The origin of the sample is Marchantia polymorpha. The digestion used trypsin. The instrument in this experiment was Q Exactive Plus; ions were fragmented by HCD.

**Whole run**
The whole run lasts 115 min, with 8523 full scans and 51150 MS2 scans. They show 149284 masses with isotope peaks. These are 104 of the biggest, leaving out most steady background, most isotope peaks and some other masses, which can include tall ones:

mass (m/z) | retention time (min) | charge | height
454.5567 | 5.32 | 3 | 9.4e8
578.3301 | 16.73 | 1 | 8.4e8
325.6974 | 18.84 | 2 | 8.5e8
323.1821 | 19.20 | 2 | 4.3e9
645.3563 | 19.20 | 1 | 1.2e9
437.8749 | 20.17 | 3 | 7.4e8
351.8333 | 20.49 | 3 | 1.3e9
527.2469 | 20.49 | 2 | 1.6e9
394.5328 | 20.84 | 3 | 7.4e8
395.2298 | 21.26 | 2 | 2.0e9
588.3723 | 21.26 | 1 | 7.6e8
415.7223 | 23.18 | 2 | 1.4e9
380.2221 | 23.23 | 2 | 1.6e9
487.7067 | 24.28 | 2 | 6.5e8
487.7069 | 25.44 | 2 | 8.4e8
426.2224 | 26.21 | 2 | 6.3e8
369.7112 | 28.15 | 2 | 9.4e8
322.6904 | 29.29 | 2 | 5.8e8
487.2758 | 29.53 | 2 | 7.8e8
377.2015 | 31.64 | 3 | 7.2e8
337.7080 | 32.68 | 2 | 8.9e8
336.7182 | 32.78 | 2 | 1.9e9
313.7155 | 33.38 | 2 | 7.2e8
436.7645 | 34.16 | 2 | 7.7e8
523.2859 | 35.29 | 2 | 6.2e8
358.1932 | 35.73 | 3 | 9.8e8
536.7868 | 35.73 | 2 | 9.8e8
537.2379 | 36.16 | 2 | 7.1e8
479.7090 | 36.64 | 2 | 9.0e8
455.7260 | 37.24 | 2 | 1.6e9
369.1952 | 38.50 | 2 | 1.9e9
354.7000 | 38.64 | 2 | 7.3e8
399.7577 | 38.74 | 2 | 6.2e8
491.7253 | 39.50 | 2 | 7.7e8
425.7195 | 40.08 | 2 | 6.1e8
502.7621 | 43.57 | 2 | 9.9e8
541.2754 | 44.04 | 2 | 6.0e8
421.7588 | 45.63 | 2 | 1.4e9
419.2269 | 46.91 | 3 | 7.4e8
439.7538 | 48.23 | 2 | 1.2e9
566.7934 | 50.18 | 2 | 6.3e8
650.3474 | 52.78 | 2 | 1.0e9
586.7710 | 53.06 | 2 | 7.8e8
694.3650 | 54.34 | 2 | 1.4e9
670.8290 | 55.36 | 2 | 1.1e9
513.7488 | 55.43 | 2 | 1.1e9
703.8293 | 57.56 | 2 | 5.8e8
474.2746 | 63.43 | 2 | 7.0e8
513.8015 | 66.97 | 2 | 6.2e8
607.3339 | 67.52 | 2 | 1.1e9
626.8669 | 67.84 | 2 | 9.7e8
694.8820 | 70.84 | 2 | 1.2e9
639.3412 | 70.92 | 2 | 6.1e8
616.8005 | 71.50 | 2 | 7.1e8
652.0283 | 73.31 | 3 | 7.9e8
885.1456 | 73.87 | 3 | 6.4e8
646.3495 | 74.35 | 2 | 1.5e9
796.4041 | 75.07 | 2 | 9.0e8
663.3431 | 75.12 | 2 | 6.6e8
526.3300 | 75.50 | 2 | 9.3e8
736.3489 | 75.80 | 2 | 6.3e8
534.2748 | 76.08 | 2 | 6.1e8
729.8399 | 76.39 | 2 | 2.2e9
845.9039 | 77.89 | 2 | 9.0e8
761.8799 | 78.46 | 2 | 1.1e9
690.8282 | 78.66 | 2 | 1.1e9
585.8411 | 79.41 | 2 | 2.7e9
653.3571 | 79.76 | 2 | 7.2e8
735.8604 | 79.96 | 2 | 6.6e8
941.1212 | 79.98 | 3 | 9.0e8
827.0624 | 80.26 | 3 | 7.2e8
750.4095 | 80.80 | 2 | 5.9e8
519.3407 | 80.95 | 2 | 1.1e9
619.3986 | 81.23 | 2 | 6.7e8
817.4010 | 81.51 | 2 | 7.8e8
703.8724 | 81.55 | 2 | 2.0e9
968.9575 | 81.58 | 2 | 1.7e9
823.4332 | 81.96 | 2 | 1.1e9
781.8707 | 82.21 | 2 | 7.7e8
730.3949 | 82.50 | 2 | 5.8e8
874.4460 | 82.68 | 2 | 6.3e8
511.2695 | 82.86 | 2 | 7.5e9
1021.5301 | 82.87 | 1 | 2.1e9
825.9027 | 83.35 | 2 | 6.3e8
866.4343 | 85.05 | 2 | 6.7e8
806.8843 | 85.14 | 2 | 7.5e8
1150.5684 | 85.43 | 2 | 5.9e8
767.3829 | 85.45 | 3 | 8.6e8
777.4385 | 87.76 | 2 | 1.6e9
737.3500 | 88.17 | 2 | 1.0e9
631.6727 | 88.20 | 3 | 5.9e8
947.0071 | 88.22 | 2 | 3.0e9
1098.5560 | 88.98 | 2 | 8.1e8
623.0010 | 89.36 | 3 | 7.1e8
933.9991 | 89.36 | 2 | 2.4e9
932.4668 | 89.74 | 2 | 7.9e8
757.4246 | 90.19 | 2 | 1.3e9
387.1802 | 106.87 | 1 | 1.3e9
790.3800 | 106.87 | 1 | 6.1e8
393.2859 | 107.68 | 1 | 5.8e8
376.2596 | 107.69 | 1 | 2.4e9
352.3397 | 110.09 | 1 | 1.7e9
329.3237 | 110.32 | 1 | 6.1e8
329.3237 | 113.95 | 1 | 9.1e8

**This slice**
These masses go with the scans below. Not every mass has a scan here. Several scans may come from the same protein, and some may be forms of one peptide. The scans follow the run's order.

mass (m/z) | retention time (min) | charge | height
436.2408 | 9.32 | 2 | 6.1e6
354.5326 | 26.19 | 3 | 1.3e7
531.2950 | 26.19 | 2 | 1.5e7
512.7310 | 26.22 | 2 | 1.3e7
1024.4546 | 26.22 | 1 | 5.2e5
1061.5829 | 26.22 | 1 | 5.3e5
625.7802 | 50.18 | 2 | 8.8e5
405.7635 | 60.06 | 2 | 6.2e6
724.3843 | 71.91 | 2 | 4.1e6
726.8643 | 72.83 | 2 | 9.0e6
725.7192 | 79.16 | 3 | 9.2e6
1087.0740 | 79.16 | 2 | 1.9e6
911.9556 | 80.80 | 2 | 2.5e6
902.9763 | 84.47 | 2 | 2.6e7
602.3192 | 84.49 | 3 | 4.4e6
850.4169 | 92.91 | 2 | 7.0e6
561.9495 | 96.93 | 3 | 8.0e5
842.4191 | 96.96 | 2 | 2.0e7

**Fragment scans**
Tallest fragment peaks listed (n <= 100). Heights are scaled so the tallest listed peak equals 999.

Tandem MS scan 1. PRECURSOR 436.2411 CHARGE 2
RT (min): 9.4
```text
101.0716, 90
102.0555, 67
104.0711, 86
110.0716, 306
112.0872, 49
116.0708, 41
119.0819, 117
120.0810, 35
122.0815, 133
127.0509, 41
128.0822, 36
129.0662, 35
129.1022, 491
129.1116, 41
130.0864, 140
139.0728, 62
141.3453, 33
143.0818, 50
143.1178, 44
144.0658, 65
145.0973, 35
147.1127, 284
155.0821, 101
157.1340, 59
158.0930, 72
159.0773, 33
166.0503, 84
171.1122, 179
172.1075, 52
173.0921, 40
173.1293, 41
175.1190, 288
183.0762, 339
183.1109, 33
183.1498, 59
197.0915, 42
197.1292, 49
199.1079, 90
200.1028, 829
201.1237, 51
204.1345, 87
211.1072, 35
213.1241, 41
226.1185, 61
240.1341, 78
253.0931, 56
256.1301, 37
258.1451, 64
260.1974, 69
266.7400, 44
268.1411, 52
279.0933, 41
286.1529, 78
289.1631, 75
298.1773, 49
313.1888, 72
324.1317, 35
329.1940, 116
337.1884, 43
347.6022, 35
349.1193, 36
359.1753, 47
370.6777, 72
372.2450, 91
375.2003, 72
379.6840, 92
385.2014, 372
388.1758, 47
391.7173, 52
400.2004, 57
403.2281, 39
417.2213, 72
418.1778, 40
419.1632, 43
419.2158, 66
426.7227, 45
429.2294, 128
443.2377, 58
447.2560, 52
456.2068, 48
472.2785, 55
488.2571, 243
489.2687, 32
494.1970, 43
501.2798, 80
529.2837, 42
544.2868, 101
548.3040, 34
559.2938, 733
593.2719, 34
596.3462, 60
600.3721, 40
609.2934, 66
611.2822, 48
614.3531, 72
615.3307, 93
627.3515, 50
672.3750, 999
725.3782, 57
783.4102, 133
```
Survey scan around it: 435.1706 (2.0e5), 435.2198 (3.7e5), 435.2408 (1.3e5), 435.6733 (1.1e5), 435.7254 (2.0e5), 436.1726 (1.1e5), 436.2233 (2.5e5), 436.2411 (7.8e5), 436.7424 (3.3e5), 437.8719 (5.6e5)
Best candidate: AQIAANQR
Assignment confidence: firm
Other candidates: nothing close
From: Carbamoyl phosphate synthase arginine-specific large chain, chloroplastic (AXG93_1587s1090, A0A176WNZ6)
Peak assignments:
m/z 101.0716: immonium Q
m/z 112.0872: immonium R-NH3
m/z 158.0930: y1-NH3
m/z 172.1075: a2
m/z 175.1190: y1
m/z 183.0762: b2-NH3
m/z 200.1028: b2
m/z 286.1529: y2-NH3
m/z 313.1888: b3
m/z 417.2213: y3
m/z 488.2571: y4
m/z 559.2938: y5
m/z 672.3750: y6
m/z 783.4102: y7-NH3

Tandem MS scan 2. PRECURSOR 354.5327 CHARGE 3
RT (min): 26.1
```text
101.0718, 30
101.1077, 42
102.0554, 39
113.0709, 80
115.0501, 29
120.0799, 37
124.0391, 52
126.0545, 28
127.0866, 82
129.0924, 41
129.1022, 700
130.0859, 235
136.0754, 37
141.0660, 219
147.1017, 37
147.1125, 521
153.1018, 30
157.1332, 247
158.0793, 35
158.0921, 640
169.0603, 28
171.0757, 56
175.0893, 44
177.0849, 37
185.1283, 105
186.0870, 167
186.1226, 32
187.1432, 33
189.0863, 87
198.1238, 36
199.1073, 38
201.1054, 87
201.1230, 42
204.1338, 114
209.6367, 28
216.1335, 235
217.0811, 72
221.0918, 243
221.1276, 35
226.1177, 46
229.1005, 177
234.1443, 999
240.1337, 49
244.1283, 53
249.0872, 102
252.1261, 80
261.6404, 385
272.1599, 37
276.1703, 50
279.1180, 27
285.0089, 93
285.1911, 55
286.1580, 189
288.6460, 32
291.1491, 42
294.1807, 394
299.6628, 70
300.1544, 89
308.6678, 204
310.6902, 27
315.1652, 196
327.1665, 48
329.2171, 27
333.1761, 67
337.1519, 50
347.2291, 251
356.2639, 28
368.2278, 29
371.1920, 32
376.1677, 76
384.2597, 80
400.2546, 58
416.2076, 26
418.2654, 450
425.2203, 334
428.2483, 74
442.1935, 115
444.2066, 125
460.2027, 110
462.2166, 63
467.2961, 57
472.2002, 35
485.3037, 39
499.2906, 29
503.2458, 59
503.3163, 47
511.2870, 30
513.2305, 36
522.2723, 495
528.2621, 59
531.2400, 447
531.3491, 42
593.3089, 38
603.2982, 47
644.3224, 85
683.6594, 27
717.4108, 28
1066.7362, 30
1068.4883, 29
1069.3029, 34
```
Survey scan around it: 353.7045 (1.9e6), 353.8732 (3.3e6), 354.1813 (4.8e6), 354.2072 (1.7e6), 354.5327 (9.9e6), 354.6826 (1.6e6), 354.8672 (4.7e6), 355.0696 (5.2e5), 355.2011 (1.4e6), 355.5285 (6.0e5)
Best candidate: SEKDALAISK
Assignment confidence: firm
Other candidates: nothing close
From: Carbamoyl phosphate synthase arginine-specific large chain, chloroplastic (AXG93_1587s1090, A0A176WNZ6)
Peak assignments:
m/z 101.1077: immonium K
m/z 102.0554: immonium E
m/z 129.1022: y1-H2O
m/z 130.0859: y1-NH3
m/z 147.1125: y1
m/z 189.0863: a2
m/z 201.1230: y4-NH3 2+
m/z 209.6367: y4 2+
m/z 216.1335: y2-H2O
m/z 217.0811: b2
m/z 234.1443: y2
m/z 272.1599: AIS internal
m/z 300.1544: DAL internal
m/z 315.1652: KDA internal
m/z 327.1665: b3-H2O
m/z 329.2171: y3-H2O
m/z 347.2291: y3
m/z 371.1920: DALA internal
m/z 400.2546: y4-H2O
m/z 418.2654: y4
m/z 428.2483: KDAL internal
m/z 442.1935: b4-H2O
m/z 444.2066: EKDA internal
m/z 460.2027: b4
m/z 503.2458: a5
m/z 513.2305: b5-H2O
m/z 531.2400: b5
m/z 531.3491: y5
m/z 644.3224: b6
m/z 717.4108: y7

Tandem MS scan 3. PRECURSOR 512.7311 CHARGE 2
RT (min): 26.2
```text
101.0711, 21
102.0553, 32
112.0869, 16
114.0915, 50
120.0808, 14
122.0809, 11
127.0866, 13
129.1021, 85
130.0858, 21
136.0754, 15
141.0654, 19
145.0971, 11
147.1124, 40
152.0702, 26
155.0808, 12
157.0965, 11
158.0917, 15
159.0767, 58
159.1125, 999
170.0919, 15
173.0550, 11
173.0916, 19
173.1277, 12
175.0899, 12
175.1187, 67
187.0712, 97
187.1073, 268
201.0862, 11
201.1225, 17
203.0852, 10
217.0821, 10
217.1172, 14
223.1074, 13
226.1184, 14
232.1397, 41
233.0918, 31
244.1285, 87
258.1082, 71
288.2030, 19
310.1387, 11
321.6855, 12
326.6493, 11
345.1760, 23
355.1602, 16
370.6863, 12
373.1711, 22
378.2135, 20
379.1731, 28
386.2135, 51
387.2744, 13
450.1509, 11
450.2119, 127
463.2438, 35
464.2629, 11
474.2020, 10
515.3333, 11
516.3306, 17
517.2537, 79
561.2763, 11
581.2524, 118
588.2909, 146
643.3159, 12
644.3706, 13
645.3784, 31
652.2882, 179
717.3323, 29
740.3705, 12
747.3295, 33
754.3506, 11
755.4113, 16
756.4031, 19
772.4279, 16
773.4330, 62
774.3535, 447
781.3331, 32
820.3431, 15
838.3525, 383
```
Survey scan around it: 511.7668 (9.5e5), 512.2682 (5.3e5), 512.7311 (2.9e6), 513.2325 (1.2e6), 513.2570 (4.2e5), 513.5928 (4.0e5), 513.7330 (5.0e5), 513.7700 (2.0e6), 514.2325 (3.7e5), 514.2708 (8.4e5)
Best candidate: SVGEAMAM(+15.99)GR
Assignment confidence: firm
Other candidates: nothing close
From: Carbamoyl phosphate synthase arginine-specific large chain, chloroplastic (AXG93_1587s1090, A0A176WNZ6)
Peak assignments:
m/z 102.0553: immonium E
m/z 112.0869: immonium R-NH3
m/z 129.1021: VG-CO internal
m/z 157.0965: VG internal
m/z 158.0917: y1-NH3
m/z 159.0767: GE-CO internal
m/z 159.1125: a2
m/z 173.0916: EA-CO internal
m/z 175.0899: AM-CO internal
m/z 175.1187: y1
m/z 187.0712: GE internal
m/z 187.1073: b2
m/z 201.0862: EA internal
m/z 203.0852: AM internal
m/z 226.1184: b3-H2O
m/z 232.1397: y2
m/z 244.1285: b3
m/z 258.1082: GEA internal
m/z 326.6493: y6 2+
m/z 345.1760: a4
m/z 355.1602: b4-H2O
m/z 373.1711: b4
m/z 379.1731: y3
m/z 386.2135: y4-CH4SO
m/z 450.2119: y4
m/z 517.2537: y5-CH4SO
m/z 581.2524: y5
m/z 588.2909: y6-CH4SO
m/z 652.2882: y6
m/z 717.3323: y7-CH4SO
m/z 774.3535: y8-CH4SO
m/z 781.3331: y7
m/z 820.3431: y8-H2O
m/z 838.3525: y8

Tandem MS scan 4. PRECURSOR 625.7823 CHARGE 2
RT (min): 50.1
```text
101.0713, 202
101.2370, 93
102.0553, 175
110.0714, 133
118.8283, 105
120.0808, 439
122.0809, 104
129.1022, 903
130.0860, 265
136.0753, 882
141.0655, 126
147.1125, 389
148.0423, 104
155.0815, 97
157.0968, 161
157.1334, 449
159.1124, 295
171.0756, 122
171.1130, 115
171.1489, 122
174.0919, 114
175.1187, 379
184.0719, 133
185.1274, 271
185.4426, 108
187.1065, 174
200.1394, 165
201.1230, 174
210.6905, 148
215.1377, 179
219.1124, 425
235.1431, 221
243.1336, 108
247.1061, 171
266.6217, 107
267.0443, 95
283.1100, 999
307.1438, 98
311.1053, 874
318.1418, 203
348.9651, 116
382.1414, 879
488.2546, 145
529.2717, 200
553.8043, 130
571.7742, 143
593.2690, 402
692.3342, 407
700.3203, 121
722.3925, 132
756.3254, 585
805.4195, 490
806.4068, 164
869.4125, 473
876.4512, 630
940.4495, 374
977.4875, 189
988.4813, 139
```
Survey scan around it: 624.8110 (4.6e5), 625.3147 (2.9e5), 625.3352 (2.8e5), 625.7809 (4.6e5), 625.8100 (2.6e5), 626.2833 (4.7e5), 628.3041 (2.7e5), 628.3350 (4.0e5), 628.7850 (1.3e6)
Best candidate: M(+15.99)YALYAAM(+15.99)ER
Assignment confidence: firm
Other candidates: nothing close
From: Carbamoyl phosphate synthase arginine-specific large chain, chloroplastic (AXG93_1587s1090, A0A176WNZ6)
Peak assignments:
m/z 102.0553: immonium E
m/z 136.0753: immonium Y
m/z 175.1187: y1
m/z 247.1061: b2-CH4SO
m/z 283.1100: a2
m/z 311.1053: b2
m/z 318.1418: b3-CH4SO
m/z 382.1414: b3
m/z 529.2717: y5-CH4SO
m/z 593.2690: y5
m/z 692.3342: y6-CH4SO
m/z 756.3254: y6
m/z 805.4195: y7-CH4SO
m/z 869.4125: y7
m/z 876.4512: y8-CH4SO
m/z 940.4495: y8

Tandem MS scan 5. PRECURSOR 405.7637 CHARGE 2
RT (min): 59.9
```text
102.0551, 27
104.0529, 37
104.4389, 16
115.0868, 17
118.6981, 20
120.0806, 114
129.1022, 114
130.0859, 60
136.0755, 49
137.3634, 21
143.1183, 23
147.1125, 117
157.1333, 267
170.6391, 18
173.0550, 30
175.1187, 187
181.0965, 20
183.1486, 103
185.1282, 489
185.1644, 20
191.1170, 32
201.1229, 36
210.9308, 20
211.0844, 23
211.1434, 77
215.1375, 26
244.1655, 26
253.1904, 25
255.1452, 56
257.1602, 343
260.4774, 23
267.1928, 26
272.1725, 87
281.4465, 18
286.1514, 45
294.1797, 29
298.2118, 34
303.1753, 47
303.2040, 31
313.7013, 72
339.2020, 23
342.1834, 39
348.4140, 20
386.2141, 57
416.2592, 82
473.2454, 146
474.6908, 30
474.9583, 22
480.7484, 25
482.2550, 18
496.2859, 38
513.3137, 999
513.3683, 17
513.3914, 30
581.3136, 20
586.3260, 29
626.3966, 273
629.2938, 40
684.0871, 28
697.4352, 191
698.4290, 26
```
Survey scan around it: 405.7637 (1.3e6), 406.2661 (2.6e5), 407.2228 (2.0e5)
Best candidate: LALPIQR
Assignment confidence: firm
Other candidates: nothing close
From: Carbamoyl phosphate synthase arginine-specific large chain, chloroplastic (AXG93_1587s1090, A0A176WNZ6)
Peak assignments:
m/z 157.1333: a2
m/z 175.1187: y1
m/z 183.1486: LP-CO internal
m/z 185.1282: b2
m/z 211.1434: LP internal
m/z 257.1602: y4 2+
m/z 286.1514: y2-NH3
m/z 298.2118: b3
m/z 303.1753: y2
m/z 313.7013: y5 2+
m/z 339.2020: PIQ internal
m/z 416.2592: y3
m/z 496.2859: y4-NH3
m/z 513.3137: y4
m/z 626.3966: y5
m/z 697.4352: y6
Probably co-isolated: MPITADLSNPR (3+), giving y2 272.1725, b3 342.1834, y3 386.2141, y4 473.2454, y5 586.3260, b6 629.2938

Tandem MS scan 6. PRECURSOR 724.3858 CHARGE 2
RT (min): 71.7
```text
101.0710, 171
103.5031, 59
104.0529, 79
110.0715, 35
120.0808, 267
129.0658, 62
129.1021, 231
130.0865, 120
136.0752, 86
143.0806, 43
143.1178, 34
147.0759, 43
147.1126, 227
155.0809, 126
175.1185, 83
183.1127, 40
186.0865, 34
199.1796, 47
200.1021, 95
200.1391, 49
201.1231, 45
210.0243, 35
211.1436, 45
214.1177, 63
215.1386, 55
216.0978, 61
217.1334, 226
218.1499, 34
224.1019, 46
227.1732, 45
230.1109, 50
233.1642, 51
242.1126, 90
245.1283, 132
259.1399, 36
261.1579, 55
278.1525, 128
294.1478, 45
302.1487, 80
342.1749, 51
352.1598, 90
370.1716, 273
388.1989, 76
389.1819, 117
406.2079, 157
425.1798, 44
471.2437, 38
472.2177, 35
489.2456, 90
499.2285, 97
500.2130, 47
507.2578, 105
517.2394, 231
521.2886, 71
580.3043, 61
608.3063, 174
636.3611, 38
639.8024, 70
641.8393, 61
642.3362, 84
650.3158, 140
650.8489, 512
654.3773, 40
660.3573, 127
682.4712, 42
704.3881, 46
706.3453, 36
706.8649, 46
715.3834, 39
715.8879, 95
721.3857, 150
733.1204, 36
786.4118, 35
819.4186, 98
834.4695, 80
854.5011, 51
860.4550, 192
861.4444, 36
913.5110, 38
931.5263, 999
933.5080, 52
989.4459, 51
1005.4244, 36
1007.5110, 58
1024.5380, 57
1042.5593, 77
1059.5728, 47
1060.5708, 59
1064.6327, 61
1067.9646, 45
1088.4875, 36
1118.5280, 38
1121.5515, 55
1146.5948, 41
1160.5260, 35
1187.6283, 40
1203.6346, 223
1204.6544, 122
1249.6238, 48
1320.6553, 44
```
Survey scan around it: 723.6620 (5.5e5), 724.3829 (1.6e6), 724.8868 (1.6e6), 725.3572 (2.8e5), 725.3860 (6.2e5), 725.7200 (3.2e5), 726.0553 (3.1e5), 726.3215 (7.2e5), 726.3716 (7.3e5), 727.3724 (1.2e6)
Best candidate: FPGSQPILTTQMK
Assignment confidence: firm
Other candidates: nothing close
From: Carbamoyl phosphate synthase arginine-specific large chain, chloroplastic (AXG93_1587s1090, A0A176WNZ6)
Peak assignments:
m/z 101.0710: immonium Q
m/z 104.0529: immonium M
m/z 120.0808: immonium F
m/z 129.1021: y1-H2O
m/z 130.0865: y1-NH3
m/z 147.1126: y1
m/z 155.0809: PG internal
m/z 199.1796: IL-CO internal
m/z 211.1436: PI internal
m/z 215.1386: LT internal
m/z 216.0978: SQ internal
m/z 217.1334: a2
m/z 224.1019: PGS-H2O internal
m/z 227.1732: IL internal
m/z 230.1109: TQ internal
m/z 242.1126: PGS internal
m/z 245.1283: b2
m/z 278.1525: y2
m/z 302.1487: b3
m/z 370.1716: PGSQ internal
m/z 388.1989: y3-H2O
m/z 389.1819: b4
m/z 406.2079: y3
m/z 489.2456: y4-H2O
m/z 499.2285: b5-H2O
m/z 500.2130: b5-NH3
m/z 507.2578: y4
m/z 517.2394: b5
m/z 521.2886: y9-H2O 2+
m/z 580.3043: PGSQPI internal
m/z 608.3063: y5
m/z 641.8393: y12-H2O 2+
m/z 642.3362: y12-NH3 2+
m/z 650.8489: y12 2+
m/z 654.3773: PILTTQ internal
m/z 715.3834: prec-H2O 2+
m/z 721.3857: y6
m/z 834.4695: y7
m/z 913.5110: y8-H2O
m/z 931.5263: y8
m/z 1024.5380: b10-H2O
m/z 1042.5593: b10
m/z 1059.5728: y9
m/z 1060.5708: y9 13C
m/z 1203.6346: y11

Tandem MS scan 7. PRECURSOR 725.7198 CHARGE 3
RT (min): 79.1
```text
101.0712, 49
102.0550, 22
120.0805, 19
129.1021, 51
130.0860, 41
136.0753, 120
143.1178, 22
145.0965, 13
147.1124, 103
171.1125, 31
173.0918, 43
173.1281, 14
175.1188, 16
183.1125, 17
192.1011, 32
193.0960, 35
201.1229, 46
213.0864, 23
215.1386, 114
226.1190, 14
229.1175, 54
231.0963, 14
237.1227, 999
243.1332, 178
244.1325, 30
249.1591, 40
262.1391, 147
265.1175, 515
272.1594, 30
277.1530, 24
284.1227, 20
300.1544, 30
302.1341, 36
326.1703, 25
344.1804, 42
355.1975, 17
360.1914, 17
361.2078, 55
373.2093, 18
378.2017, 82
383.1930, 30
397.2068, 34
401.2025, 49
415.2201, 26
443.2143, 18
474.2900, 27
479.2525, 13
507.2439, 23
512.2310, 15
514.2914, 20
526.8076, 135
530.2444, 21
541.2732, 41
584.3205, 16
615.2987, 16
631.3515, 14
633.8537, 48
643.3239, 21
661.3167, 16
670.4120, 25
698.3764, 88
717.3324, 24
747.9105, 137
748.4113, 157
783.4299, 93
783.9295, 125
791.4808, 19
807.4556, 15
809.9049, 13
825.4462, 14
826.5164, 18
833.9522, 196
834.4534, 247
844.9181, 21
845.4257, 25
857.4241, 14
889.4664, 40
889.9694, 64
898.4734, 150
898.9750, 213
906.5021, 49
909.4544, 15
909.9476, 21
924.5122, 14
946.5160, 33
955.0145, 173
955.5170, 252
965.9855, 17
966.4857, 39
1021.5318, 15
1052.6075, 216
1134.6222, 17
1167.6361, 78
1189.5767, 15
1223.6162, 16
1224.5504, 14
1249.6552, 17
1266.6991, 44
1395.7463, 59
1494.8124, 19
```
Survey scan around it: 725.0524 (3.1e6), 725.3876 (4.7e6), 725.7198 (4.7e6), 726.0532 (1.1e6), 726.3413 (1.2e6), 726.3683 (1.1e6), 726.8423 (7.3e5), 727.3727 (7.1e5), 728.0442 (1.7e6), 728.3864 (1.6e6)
Best candidate: TYLETAVEVDPERPVLVDK with an M+2 precursor
Assignment confidence: firm
Other candidates: nothing close
From: Carbamoyl phosphate synthase arginine-specific large chain, chloroplastic (AXG93_1587s1090, A0A176WNZ6)
Peak assignments:
m/z 102.0550: immonium E
m/z 129.1021: y1-H2O
m/z 130.0860: y1-NH3
m/z 136.0753: immonium Y
m/z 143.1178: AV-CO internal
m/z 145.0965: TA-CO internal
m/z 147.1124: y1
m/z 171.1125: AV internal
m/z 173.0918: TA internal
m/z 201.1229: VE-CO internal
m/z 213.0864: DP internal
m/z 215.1386: LE-CO internal
m/z 229.1175: VE internal
m/z 231.0963: ET internal
m/z 237.1227: a2
m/z 243.1332: LE internal
m/z 249.1591: YL-CO internal
m/z 262.1391: y2
m/z 265.1175: b2
m/z 272.1594: TAV internal
m/z 277.1530: YL internal
m/z 284.1227: ETA-H2O internal
m/z 300.1544: AVE internal
m/z 302.1341: ETA internal
m/z 344.1804: y3-NH3
m/z 360.1914: b3-H2O
m/z 361.2078: y3
m/z 378.2017: b3
m/z 401.2025: ETAV internal
m/z 415.2201: LETA internal
m/z 443.2143: VEVD internal
m/z 474.2900: y4
m/z 479.2525: a4
m/z 507.2439: b4
m/z 526.8076: y9 2+
m/z 584.3205: y10 2+
m/z 633.8537: y11 2+
m/z 661.3167: b6-H2O
m/z 670.4120: y6
m/z 698.3764: y12 2+
m/z 747.9105: y13 2+
m/z 748.4113: y13 2+ 13C
m/z 783.4299: y14 2+
m/z 783.9295: y14 2+ 13C
m/z 825.4462: y15-NH3 2+
m/z 826.5164: y7
m/z 833.9522: y15 2+
m/z 834.4534: y15 2+ 13C
m/z 889.4664: y16-H2O 2+
m/z 889.9694: y16-H2O 2+ 13C
m/z 898.4734: y16 2+
m/z 898.9750: y16 2+ 13C
m/z 955.0145: y17 2+
m/z 955.5170: y17 2+ 13C
m/z 1052.6075: y9
m/z 1167.6361: y10
m/z 1266.6991: y11
m/z 1395.7463: y12
m/z 1494.8124: y13

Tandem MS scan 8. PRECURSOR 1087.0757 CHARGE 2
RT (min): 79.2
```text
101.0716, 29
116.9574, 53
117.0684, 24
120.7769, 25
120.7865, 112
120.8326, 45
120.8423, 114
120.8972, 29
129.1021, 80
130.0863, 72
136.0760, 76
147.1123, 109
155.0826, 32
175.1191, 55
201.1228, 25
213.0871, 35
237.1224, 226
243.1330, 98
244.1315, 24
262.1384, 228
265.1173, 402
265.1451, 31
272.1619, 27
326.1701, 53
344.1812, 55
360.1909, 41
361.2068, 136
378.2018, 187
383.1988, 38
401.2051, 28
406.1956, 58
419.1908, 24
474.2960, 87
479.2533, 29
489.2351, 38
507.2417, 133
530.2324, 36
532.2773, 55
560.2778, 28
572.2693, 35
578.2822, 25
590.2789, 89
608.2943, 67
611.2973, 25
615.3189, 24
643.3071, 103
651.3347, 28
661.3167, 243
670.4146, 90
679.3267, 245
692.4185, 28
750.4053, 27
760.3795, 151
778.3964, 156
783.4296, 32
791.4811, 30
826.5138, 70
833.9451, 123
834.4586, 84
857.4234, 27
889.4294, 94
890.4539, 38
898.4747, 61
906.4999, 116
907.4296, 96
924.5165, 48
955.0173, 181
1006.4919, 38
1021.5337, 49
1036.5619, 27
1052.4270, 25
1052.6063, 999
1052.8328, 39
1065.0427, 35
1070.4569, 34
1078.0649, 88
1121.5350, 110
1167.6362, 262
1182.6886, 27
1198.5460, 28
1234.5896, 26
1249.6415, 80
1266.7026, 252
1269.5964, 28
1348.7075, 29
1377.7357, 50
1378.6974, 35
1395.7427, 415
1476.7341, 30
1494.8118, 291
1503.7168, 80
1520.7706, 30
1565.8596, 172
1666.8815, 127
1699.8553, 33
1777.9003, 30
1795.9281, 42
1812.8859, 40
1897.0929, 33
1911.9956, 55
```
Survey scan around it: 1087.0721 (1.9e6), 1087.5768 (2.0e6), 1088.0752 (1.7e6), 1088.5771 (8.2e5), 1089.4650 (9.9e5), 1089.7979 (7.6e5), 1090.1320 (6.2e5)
Best candidate: TYLETAVEVDPERPVLVDK
Assignment confidence: firm
Other candidates: nothing close
From: Carbamoyl phosphate synthase arginine-specific large chain, chloroplastic (AXG93_1587s1090, A0A176WNZ6)
Peak assignments:
m/z 129.1021: y1-H2O
m/z 130.0863: y1-NH3
m/z 136.0760: immonium Y
m/z 147.1123: y1
m/z 213.0871: DP internal
m/z 237.1224: a2
m/z 243.1330: LE internal
m/z 244.1315: y2-H2O
m/z 262.1384: y2
m/z 265.1173: b2
m/z 272.1619: TAV internal
m/z 344.1812: y3-NH3
m/z 360.1909: b3-H2O
m/z 361.2068: y3
m/z 378.2018: b3
m/z 401.2051: ETAV internal
m/z 406.1956: YLE internal
m/z 474.2960: y4
m/z 489.2351: b4-H2O
m/z 507.2417: b4
m/z 590.2789: b5-H2O
m/z 608.2943: b5
m/z 651.3347: a6
m/z 661.3167: b6-H2O
m/z 670.4146: y6
m/z 679.3267: b6
m/z 750.4053: a7
m/z 760.3795: b7-H2O
m/z 778.3964: b7
m/z 783.4296: y14 2+
m/z 826.5138: y7
m/z 833.9451: y15 2+
m/z 889.4294: b8-H2O
m/z 898.4747: y16 2+
m/z 907.4296: b8
m/z 955.0173: y17 2+
m/z 1006.4919: b9
m/z 1036.5619: y18 2+
m/z 1052.6063: y9
m/z 1078.0649: prec-H2O 2+
m/z 1121.5350: b10
m/z 1167.6362: y10
m/z 1266.7026: y11
m/z 1377.7357: y12-H2O
m/z 1378.6974: y12-NH3
m/z 1395.7427: y12
m/z 1494.8118: y13
m/z 1503.7168: b13
m/z 1565.8596: y14
m/z 1666.8815: y15
m/z 1699.8553: b15
m/z 1777.9003: y16-H2O
m/z 1795.9281: y16
m/z 1911.9956: b17

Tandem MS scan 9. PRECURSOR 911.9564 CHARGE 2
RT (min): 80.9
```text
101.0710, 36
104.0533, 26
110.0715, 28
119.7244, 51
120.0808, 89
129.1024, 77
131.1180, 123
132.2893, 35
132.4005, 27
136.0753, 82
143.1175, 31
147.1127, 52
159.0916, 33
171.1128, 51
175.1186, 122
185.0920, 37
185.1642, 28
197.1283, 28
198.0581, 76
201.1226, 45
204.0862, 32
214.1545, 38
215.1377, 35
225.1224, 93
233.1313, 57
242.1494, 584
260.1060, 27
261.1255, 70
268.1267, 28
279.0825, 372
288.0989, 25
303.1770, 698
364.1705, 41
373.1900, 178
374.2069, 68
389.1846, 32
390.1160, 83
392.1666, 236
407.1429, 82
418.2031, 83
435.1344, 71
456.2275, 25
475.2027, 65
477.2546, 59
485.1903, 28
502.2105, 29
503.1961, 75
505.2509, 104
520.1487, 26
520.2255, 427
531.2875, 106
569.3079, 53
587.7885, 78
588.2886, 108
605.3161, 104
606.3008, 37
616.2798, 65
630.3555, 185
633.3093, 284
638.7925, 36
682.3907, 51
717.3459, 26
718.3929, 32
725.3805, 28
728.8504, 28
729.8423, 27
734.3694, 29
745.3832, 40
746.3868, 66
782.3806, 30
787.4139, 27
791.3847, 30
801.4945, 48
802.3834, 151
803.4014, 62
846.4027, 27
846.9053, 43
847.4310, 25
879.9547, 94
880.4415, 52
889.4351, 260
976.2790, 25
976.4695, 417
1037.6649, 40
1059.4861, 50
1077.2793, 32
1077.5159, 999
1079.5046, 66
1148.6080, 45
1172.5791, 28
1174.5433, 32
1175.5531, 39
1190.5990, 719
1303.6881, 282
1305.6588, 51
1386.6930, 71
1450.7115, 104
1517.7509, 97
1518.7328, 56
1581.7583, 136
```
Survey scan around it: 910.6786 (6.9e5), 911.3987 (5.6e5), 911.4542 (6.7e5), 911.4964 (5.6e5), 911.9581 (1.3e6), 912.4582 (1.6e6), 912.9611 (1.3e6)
Best candidate: IQMM(+15.99)IITSSGDVLDQR
Assignment confidence: firm
Other candidates: nothing close
From: Carbamoyl phosphate synthase arginine-specific large chain, chloroplastic (AXG93_1587s1090, A0A176WNZ6)
Peak assignments:
m/z 101.0710: immonium Q
m/z 104.0533: immonium M
m/z 175.1186: y1
m/z 197.1283: IT-H2O internal
m/z 214.1545: a2
m/z 215.1377: IT internal
m/z 225.1224: b2-NH3
m/z 233.1313: M(+15.99)I-CO internal
m/z 242.1494: b2
m/z 260.1060: QM internal
m/z 261.1255: M(+15.99)I internal
m/z 279.0825: MM(+15.99) internal
m/z 303.1770: y2
m/z 373.1900: b3
m/z 392.1666: MM(+15.99)I internal
m/z 407.1429: QMM(+15.99) internal
m/z 418.2031: y3
m/z 456.2275: b4-CH4SO
m/z 502.2105: b4-H2O
m/z 503.1961: b4-NH3
m/z 505.2509: MM(+15.99)II internal
m/z 520.2255: b4
m/z 531.2875: y4
m/z 569.3079: b5-CH4SO
m/z 605.3161: a5
m/z 616.2798: b5-NH3
m/z 630.3555: y5
m/z 633.3093: b5
m/z 682.3907: b6-CH4SO
m/z 717.3459: y13-NH3 2+
m/z 718.3929: a6
m/z 745.3832: y6
m/z 746.3868: b6
m/z 782.3806: y14-H2O 2+
m/z 791.3847: y14 2+
m/z 846.4027: y15-H2O 2+
m/z 846.9053: y15-NH3 2+
m/z 879.9547: prec-CH4SO 2+
m/z 889.4351: y8
m/z 976.4695: y9
m/z 1077.5159: y10
m/z 1172.5791: y11-H2O
m/z 1190.5990: y11
m/z 1303.6881: y12
m/z 1450.7115: y13
m/z 1517.7509: y14-CH4SO
m/z 1581.7583: y14

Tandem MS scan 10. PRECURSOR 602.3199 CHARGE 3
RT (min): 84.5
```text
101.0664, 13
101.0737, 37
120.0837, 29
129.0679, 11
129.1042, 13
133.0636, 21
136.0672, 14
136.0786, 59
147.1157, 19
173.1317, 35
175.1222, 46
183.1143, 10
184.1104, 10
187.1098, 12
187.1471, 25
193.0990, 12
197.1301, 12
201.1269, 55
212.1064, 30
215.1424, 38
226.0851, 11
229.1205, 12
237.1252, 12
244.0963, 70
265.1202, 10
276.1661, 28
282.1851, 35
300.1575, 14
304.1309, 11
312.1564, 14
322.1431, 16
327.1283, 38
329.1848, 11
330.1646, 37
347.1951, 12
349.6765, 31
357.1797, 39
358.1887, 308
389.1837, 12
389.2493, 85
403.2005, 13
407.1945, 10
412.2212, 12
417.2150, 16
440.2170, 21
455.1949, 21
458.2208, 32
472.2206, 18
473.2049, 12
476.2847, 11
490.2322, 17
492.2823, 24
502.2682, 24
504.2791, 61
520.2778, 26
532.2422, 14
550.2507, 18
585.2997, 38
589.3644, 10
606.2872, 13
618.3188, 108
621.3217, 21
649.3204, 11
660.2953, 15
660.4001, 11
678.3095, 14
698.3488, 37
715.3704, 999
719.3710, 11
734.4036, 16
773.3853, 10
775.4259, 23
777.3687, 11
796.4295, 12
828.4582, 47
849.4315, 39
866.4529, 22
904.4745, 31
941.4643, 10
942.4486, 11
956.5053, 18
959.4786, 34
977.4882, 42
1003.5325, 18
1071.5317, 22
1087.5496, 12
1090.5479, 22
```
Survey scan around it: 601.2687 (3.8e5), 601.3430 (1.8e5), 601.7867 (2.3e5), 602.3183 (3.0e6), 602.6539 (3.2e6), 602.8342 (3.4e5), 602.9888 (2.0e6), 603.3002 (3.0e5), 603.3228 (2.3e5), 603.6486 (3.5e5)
Best candidate: LSVGYTLDQIPNDITR
Assignment confidence: firm
Other candidates: nothing close
From: Carbamoyl phosphate synthase arginine-specific large chain, chloroplastic (AXG93_1587s1090, A0A176WNZ6)
Peak assignments:
m/z 136.0786: immonium Y
m/z 173.1317: a2
m/z 175.1222: y1
m/z 183.1143: b2-H2O
m/z 201.1269: b2
m/z 276.1661: y2
m/z 282.1851: b3-H2O
m/z 312.1564: TLD-H2O internal
m/z 327.1283: PND internal
m/z 330.1646: TLD internal
m/z 349.6765: y6-NH3 2+
m/z 358.1887: y6 2+
m/z 389.2493: y3
m/z 458.2208: TLDQ internal
m/z 492.2823: a5
m/z 502.2682: b5-H2O
m/z 504.2791: y4
m/z 520.2778: b5
m/z 618.3188: y5
m/z 621.3217: b6
m/z 698.3488: y6-NH3
m/z 715.3704: y6
m/z 734.4036: b7
m/z 828.4582: y7
m/z 849.4315: b8
m/z 956.5053: y8
m/z 959.4786: b9-H2O
m/z 977.4882: b9
m/z 1071.5317: y9

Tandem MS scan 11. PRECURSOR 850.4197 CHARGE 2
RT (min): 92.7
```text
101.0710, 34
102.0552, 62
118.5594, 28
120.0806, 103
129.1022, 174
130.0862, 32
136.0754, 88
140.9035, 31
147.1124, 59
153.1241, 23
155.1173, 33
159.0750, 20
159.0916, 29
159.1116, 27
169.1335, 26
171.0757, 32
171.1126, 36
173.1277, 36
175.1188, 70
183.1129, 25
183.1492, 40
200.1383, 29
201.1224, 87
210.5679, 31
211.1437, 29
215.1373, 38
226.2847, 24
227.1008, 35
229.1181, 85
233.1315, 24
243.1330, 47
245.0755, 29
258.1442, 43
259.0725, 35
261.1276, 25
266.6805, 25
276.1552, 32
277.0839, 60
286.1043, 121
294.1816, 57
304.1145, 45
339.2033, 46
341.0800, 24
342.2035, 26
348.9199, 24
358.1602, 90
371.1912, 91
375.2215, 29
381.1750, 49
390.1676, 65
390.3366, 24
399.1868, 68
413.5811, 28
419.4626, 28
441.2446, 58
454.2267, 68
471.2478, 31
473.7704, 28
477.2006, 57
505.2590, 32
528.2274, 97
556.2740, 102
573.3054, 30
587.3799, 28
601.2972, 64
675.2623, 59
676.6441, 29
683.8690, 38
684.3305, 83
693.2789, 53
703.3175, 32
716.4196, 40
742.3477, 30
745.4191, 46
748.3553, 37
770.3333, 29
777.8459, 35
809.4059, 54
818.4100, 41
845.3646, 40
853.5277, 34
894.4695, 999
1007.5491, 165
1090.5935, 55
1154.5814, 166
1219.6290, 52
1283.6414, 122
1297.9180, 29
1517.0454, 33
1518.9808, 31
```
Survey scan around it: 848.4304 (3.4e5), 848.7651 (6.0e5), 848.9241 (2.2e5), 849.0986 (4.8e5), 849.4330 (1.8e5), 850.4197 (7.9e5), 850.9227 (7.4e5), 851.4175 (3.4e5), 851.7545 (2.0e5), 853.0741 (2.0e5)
Best candidate: ESSLEM(+15.99)IPLQDFFK
Assignment confidence: firm
Other candidates: nothing close
From: Carbamoyl phosphate synthase arginine-specific large chain, chloroplastic (AXG93_1587s1090, A0A176WNZ6)
Peak assignments:
m/z 101.0710: immonium Q
m/z 102.0552: a1
m/z 120.0806: immonium F
m/z 129.1022: y1-H2O
m/z 130.0862: y1-NH3
m/z 147.1124: y1
m/z 173.1277: SL-CO internal
m/z 183.1129: SL-H2O internal
m/z 183.1492: IP-CO internal
m/z 201.1224: SL internal
m/z 211.1437: IP internal
m/z 215.1373: LE-CO internal
m/z 233.1315: M(+15.99)I-CO internal
m/z 243.1330: LE internal
m/z 259.0725: EM(+15.99)-H2O internal
m/z 261.1276: M(+15.99)I internal
m/z 277.0839: EM(+15.99) internal
m/z 286.1043: b3-H2O
m/z 294.1816: y2
m/z 304.1145: b3
m/z 339.2033: PLQ internal
m/z 390.1676: LEM(+15.99) internal
m/z 399.1868: b4-H2O
m/z 441.2446: y3
m/z 454.2267: PLQD internal
m/z 477.2006: SLEM(+15.99) internal
m/z 528.2274: b5-H2O
m/z 556.2740: y4
m/z 601.2972: PLQDF internal
m/z 675.2623: b6-H2O
m/z 684.3305: y5
m/z 693.2789: b6
m/z 818.4100: prec-CH4SO 2+
m/z 894.4695: y7
m/z 1007.5491: y8
m/z 1090.5935: y9-CH4SO
m/z 1154.5814: y9
m/z 1219.6290: y10-CH4SO
m/z 1283.6414: y10

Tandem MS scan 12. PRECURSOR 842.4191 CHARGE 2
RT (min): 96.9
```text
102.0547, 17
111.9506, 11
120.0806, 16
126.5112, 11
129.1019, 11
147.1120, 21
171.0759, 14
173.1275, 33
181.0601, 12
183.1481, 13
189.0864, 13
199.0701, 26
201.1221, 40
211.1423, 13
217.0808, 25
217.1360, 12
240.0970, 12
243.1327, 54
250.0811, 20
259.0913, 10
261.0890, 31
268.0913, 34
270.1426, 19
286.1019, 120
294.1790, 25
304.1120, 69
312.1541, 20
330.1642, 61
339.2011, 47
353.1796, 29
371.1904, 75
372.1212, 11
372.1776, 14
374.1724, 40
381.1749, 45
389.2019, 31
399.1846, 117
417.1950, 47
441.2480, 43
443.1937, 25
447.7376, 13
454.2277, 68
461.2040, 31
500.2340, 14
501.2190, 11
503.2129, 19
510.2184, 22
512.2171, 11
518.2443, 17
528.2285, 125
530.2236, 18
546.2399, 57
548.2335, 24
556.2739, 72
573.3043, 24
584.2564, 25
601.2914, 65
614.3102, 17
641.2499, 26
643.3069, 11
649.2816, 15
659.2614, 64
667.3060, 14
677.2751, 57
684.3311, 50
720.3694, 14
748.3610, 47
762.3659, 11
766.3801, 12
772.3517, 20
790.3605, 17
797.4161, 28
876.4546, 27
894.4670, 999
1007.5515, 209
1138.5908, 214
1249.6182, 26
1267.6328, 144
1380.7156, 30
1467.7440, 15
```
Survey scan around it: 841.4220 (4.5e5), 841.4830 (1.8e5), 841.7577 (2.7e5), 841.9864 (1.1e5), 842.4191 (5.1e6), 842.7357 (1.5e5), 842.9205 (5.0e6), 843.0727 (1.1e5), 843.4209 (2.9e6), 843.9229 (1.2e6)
Relative to scan 11, this peptide measures about 16.00 Da lighter. Recurring here: that scan's b3, y1, y2, y3, y4, y5, y7 and y8. Moved by the same mass: that scan's b6 to 677.2751, y9 to 1138.5908, y10 to 1267.6328.
Best candidate: ESSLEMIPLQDFFK
Assignment confidence: firm
Other candidates: nothing close
From: Carbamoyl phosphate synthase arginine-specific large chain, chloroplastic (AXG93_1587s1090, A0A176WNZ6)
Peak assignments:
m/z 102.0547: a1
m/z 120.0806: immonium F
m/z 129.1019: y1-H2O
m/z 147.1120: y1
m/z 173.1275: SL-CO internal
m/z 183.1481: IP-CO internal
m/z 189.0864: a2
m/z 199.0701: b2-H2O
m/z 201.1221: SL internal
m/z 211.1423: IP internal
m/z 217.0808: b2
m/z 243.1327: LE internal
m/z 261.0890: EM internal
m/z 286.1019: b3-H2O
m/z 294.1790: y2
m/z 304.1120: b3
m/z 312.1541: SLE-H2O internal
m/z 330.1642: SLE internal
m/z 339.2011: PLQ internal
m/z 374.1724: LEM internal
m/z 389.2019: a4
m/z 399.1846: b4-H2O
m/z 417.1950: b4
m/z 441.2480: y3
m/z 447.7376: y7 2+
m/z 454.2277: PLQD internal
m/z 461.2040: SLEM internal
m/z 518.2443: a5
m/z 528.2285: b5-H2O
m/z 546.2399: b5
m/z 556.2739: y4
m/z 601.2914: PLQDF internal
m/z 649.2816: a6
m/z 659.2614: b6-H2O
m/z 667.3060: y5-NH3
m/z 677.2751: b6
m/z 684.3311: y5
m/z 748.3610: PLQDFF internal
m/z 762.3659: a7
m/z 772.3517: b7-H2O
m/z 790.3605: b7
m/z 797.4161: y6
m/z 876.4546: y7-H2O
m/z 894.4670: y7
m/z 1007.5515: y8
m/z 1138.5908: y9
m/z 1249.6182: y10-H2O
m/z 1267.6328: y10
m/z 1380.7156: y11
m/z 1467.7440: y12

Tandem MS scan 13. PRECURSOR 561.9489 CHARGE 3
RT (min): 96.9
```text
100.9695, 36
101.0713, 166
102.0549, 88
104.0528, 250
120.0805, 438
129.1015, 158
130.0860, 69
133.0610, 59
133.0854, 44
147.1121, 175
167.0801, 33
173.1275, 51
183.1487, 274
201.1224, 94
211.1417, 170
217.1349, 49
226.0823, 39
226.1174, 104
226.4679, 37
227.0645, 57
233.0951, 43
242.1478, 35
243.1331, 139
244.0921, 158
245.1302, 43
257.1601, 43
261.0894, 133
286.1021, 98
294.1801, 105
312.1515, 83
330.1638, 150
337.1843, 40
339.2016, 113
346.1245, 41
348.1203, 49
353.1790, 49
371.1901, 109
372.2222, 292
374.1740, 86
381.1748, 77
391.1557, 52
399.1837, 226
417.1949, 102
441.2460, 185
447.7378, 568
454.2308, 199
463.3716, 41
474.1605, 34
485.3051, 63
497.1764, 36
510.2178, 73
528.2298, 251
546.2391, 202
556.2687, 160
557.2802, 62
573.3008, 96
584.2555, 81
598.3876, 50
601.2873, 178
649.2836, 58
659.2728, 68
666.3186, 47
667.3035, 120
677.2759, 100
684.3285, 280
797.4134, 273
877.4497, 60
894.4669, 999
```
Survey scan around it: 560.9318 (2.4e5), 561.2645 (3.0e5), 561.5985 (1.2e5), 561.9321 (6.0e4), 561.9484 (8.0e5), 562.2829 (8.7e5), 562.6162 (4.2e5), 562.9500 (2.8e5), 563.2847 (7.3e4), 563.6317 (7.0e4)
The same neutral mass as scan 12, at another charge and at about the same time. The peaks in common include that scan's y1, y2, y3, y4, y5, y6, y7 and y7 2+.
Best candidate: ESSLEMIPLQDFFK
Assignment confidence: firm
Other candidates: nothing close
From: Carbamoyl phosphate synthase arginine-specific large chain, chloroplastic (AXG93_1587s1090, A0A176WNZ6)
Peak assignments:
m/z 101.0713: immonium Q
m/z 102.0549: a1
m/z 104.0528: immonium M
m/z 120.0805: immonium F
m/z 129.1015: y1-H2O
m/z 130.0860: y1-NH3
m/z 147.1121: y1
m/z 173.1275: SL-CO internal
m/z 183.1487: IP-CO internal
m/z 201.1224: SL internal
m/z 211.1417: IP internal
m/z 217.1349: MI-CO internal
m/z 233.0951: EM-CO internal
m/z 242.1478: LQ internal
m/z 243.1331: LE internal
m/z 244.0921: QD internal
m/z 245.1302: MI internal
m/z 261.0894: EM internal
m/z 286.1021: b3-H2O
m/z 294.1801: y2
m/z 312.1515: SLE-H2O internal
m/z 330.1638: SLE internal
m/z 339.2016: PLQ internal
m/z 374.1740: LEM internal
m/z 391.1557: QDF internal
m/z 399.1837: b4-H2O
m/z 417.1949: b4
m/z 441.2460: y3
m/z 447.7378: y7 2+
m/z 528.2298: b5-H2O
m/z 546.2391: b5
m/z 556.2687: y4
m/z 649.2836: a6
m/z 659.2728: b6-H2O
m/z 666.3186: y5-H2O
m/z 667.3035: y5-NH3
m/z 677.2759: b6
m/z 684.3285: y5
m/z 797.4134: y6
m/z 877.4497: y7-NH3
m/z 894.4669: y7

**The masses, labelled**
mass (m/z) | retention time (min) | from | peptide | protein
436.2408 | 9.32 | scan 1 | AQIAANQR | Carbamoyl phosphate synthase arginine-specific large chain, chloroplastic (A0A176WNZ6)
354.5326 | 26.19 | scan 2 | SEKDALAISK | Carbamoyl phosphate synthase arginine-specific large chain, chloroplastic (A0A176WNZ6)
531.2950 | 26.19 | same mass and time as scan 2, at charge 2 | SEKDALAISK | Carbamoyl phosphate synthase arginine-specific large chain, chloroplastic (A0A176WNZ6)
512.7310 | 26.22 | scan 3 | SVGEAMAM(+15.99)GR | Carbamoyl phosphate synthase arginine-specific large chain, chloroplastic (A0A176WNZ6)
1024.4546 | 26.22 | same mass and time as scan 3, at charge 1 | SVGEAMAM(+15.99)GR | Carbamoyl phosphate synthase arginine-specific large chain, chloroplastic (A0A176WNZ6)
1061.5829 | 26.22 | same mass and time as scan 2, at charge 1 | SEKDALAISK | Carbamoyl phosphate synthase arginine-specific large chain, chloroplastic (A0A176WNZ6)
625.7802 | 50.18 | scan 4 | M(+15.99)YALYAAM(+15.99)ER | Carbamoyl phosphate synthase arginine-specific large chain, chloroplastic (A0A176WNZ6)
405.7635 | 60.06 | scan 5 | LALPIQR | Carbamoyl phosphate synthase arginine-specific large chain, chloroplastic (A0A176WNZ6)
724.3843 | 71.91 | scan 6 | FPGSQPILTTQMK | Carbamoyl phosphate synthase arginine-specific large chain, chloroplastic (A0A176WNZ6)
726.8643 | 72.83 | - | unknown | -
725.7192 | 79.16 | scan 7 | TYLETAVEVDPERPVLVDK with an M+2 precursor | Carbamoyl phosphate synthase arginine-specific large chain, chloroplastic (A0A176WNZ6)
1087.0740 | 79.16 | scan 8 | TYLETAVEVDPERPVLVDK | Carbamoyl phosphate synthase arginine-specific large chain, chloroplastic (A0A176WNZ6)
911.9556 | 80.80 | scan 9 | IQMM(+15.99)IITSSGDVLDQR | Carbamoyl phosphate synthase arginine-specific large chain, chloroplastic (A0A176WNZ6)
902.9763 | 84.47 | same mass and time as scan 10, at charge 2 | LSVGYTLDQIPNDITR | Carbamoyl phosphate synthase arginine-specific large chain, chloroplastic (A0A176WNZ6)
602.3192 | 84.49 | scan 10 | LSVGYTLDQIPNDITR | Carbamoyl phosphate synthase arginine-specific large chain, chloroplastic (A0A176WNZ6)
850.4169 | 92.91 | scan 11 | ESSLEM(+15.99)IPLQDFFK | Carbamoyl phosphate synthase arginine-specific large chain, chloroplastic (A0A176WNZ6)
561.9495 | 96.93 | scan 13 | ESSLEMIPLQDFFK | Carbamoyl phosphate synthase arginine-specific large chain, chloroplastic (A0A176WNZ6)
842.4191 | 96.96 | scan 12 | ESSLEMIPLQDFFK | Carbamoyl phosphate synthase arginine-specific large chain, chloroplastic (A0A176WNZ6)

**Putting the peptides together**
- Scans 1, 2, 3, 4, 5, 6, 7, 8, 9, 10, 11, 12 and 13: 10 peptides of Carbamoyl phosphate synthase arginine-specific large chain, chloroplastic (AXG93_1587s1090, A0A176WNZ6). These scans cover residues 442-457, 482-504, 551-560, 764-770, 824-833, 863-881, 1060-1067, 1139-1154 and 1189-1202 of its 1210 residues.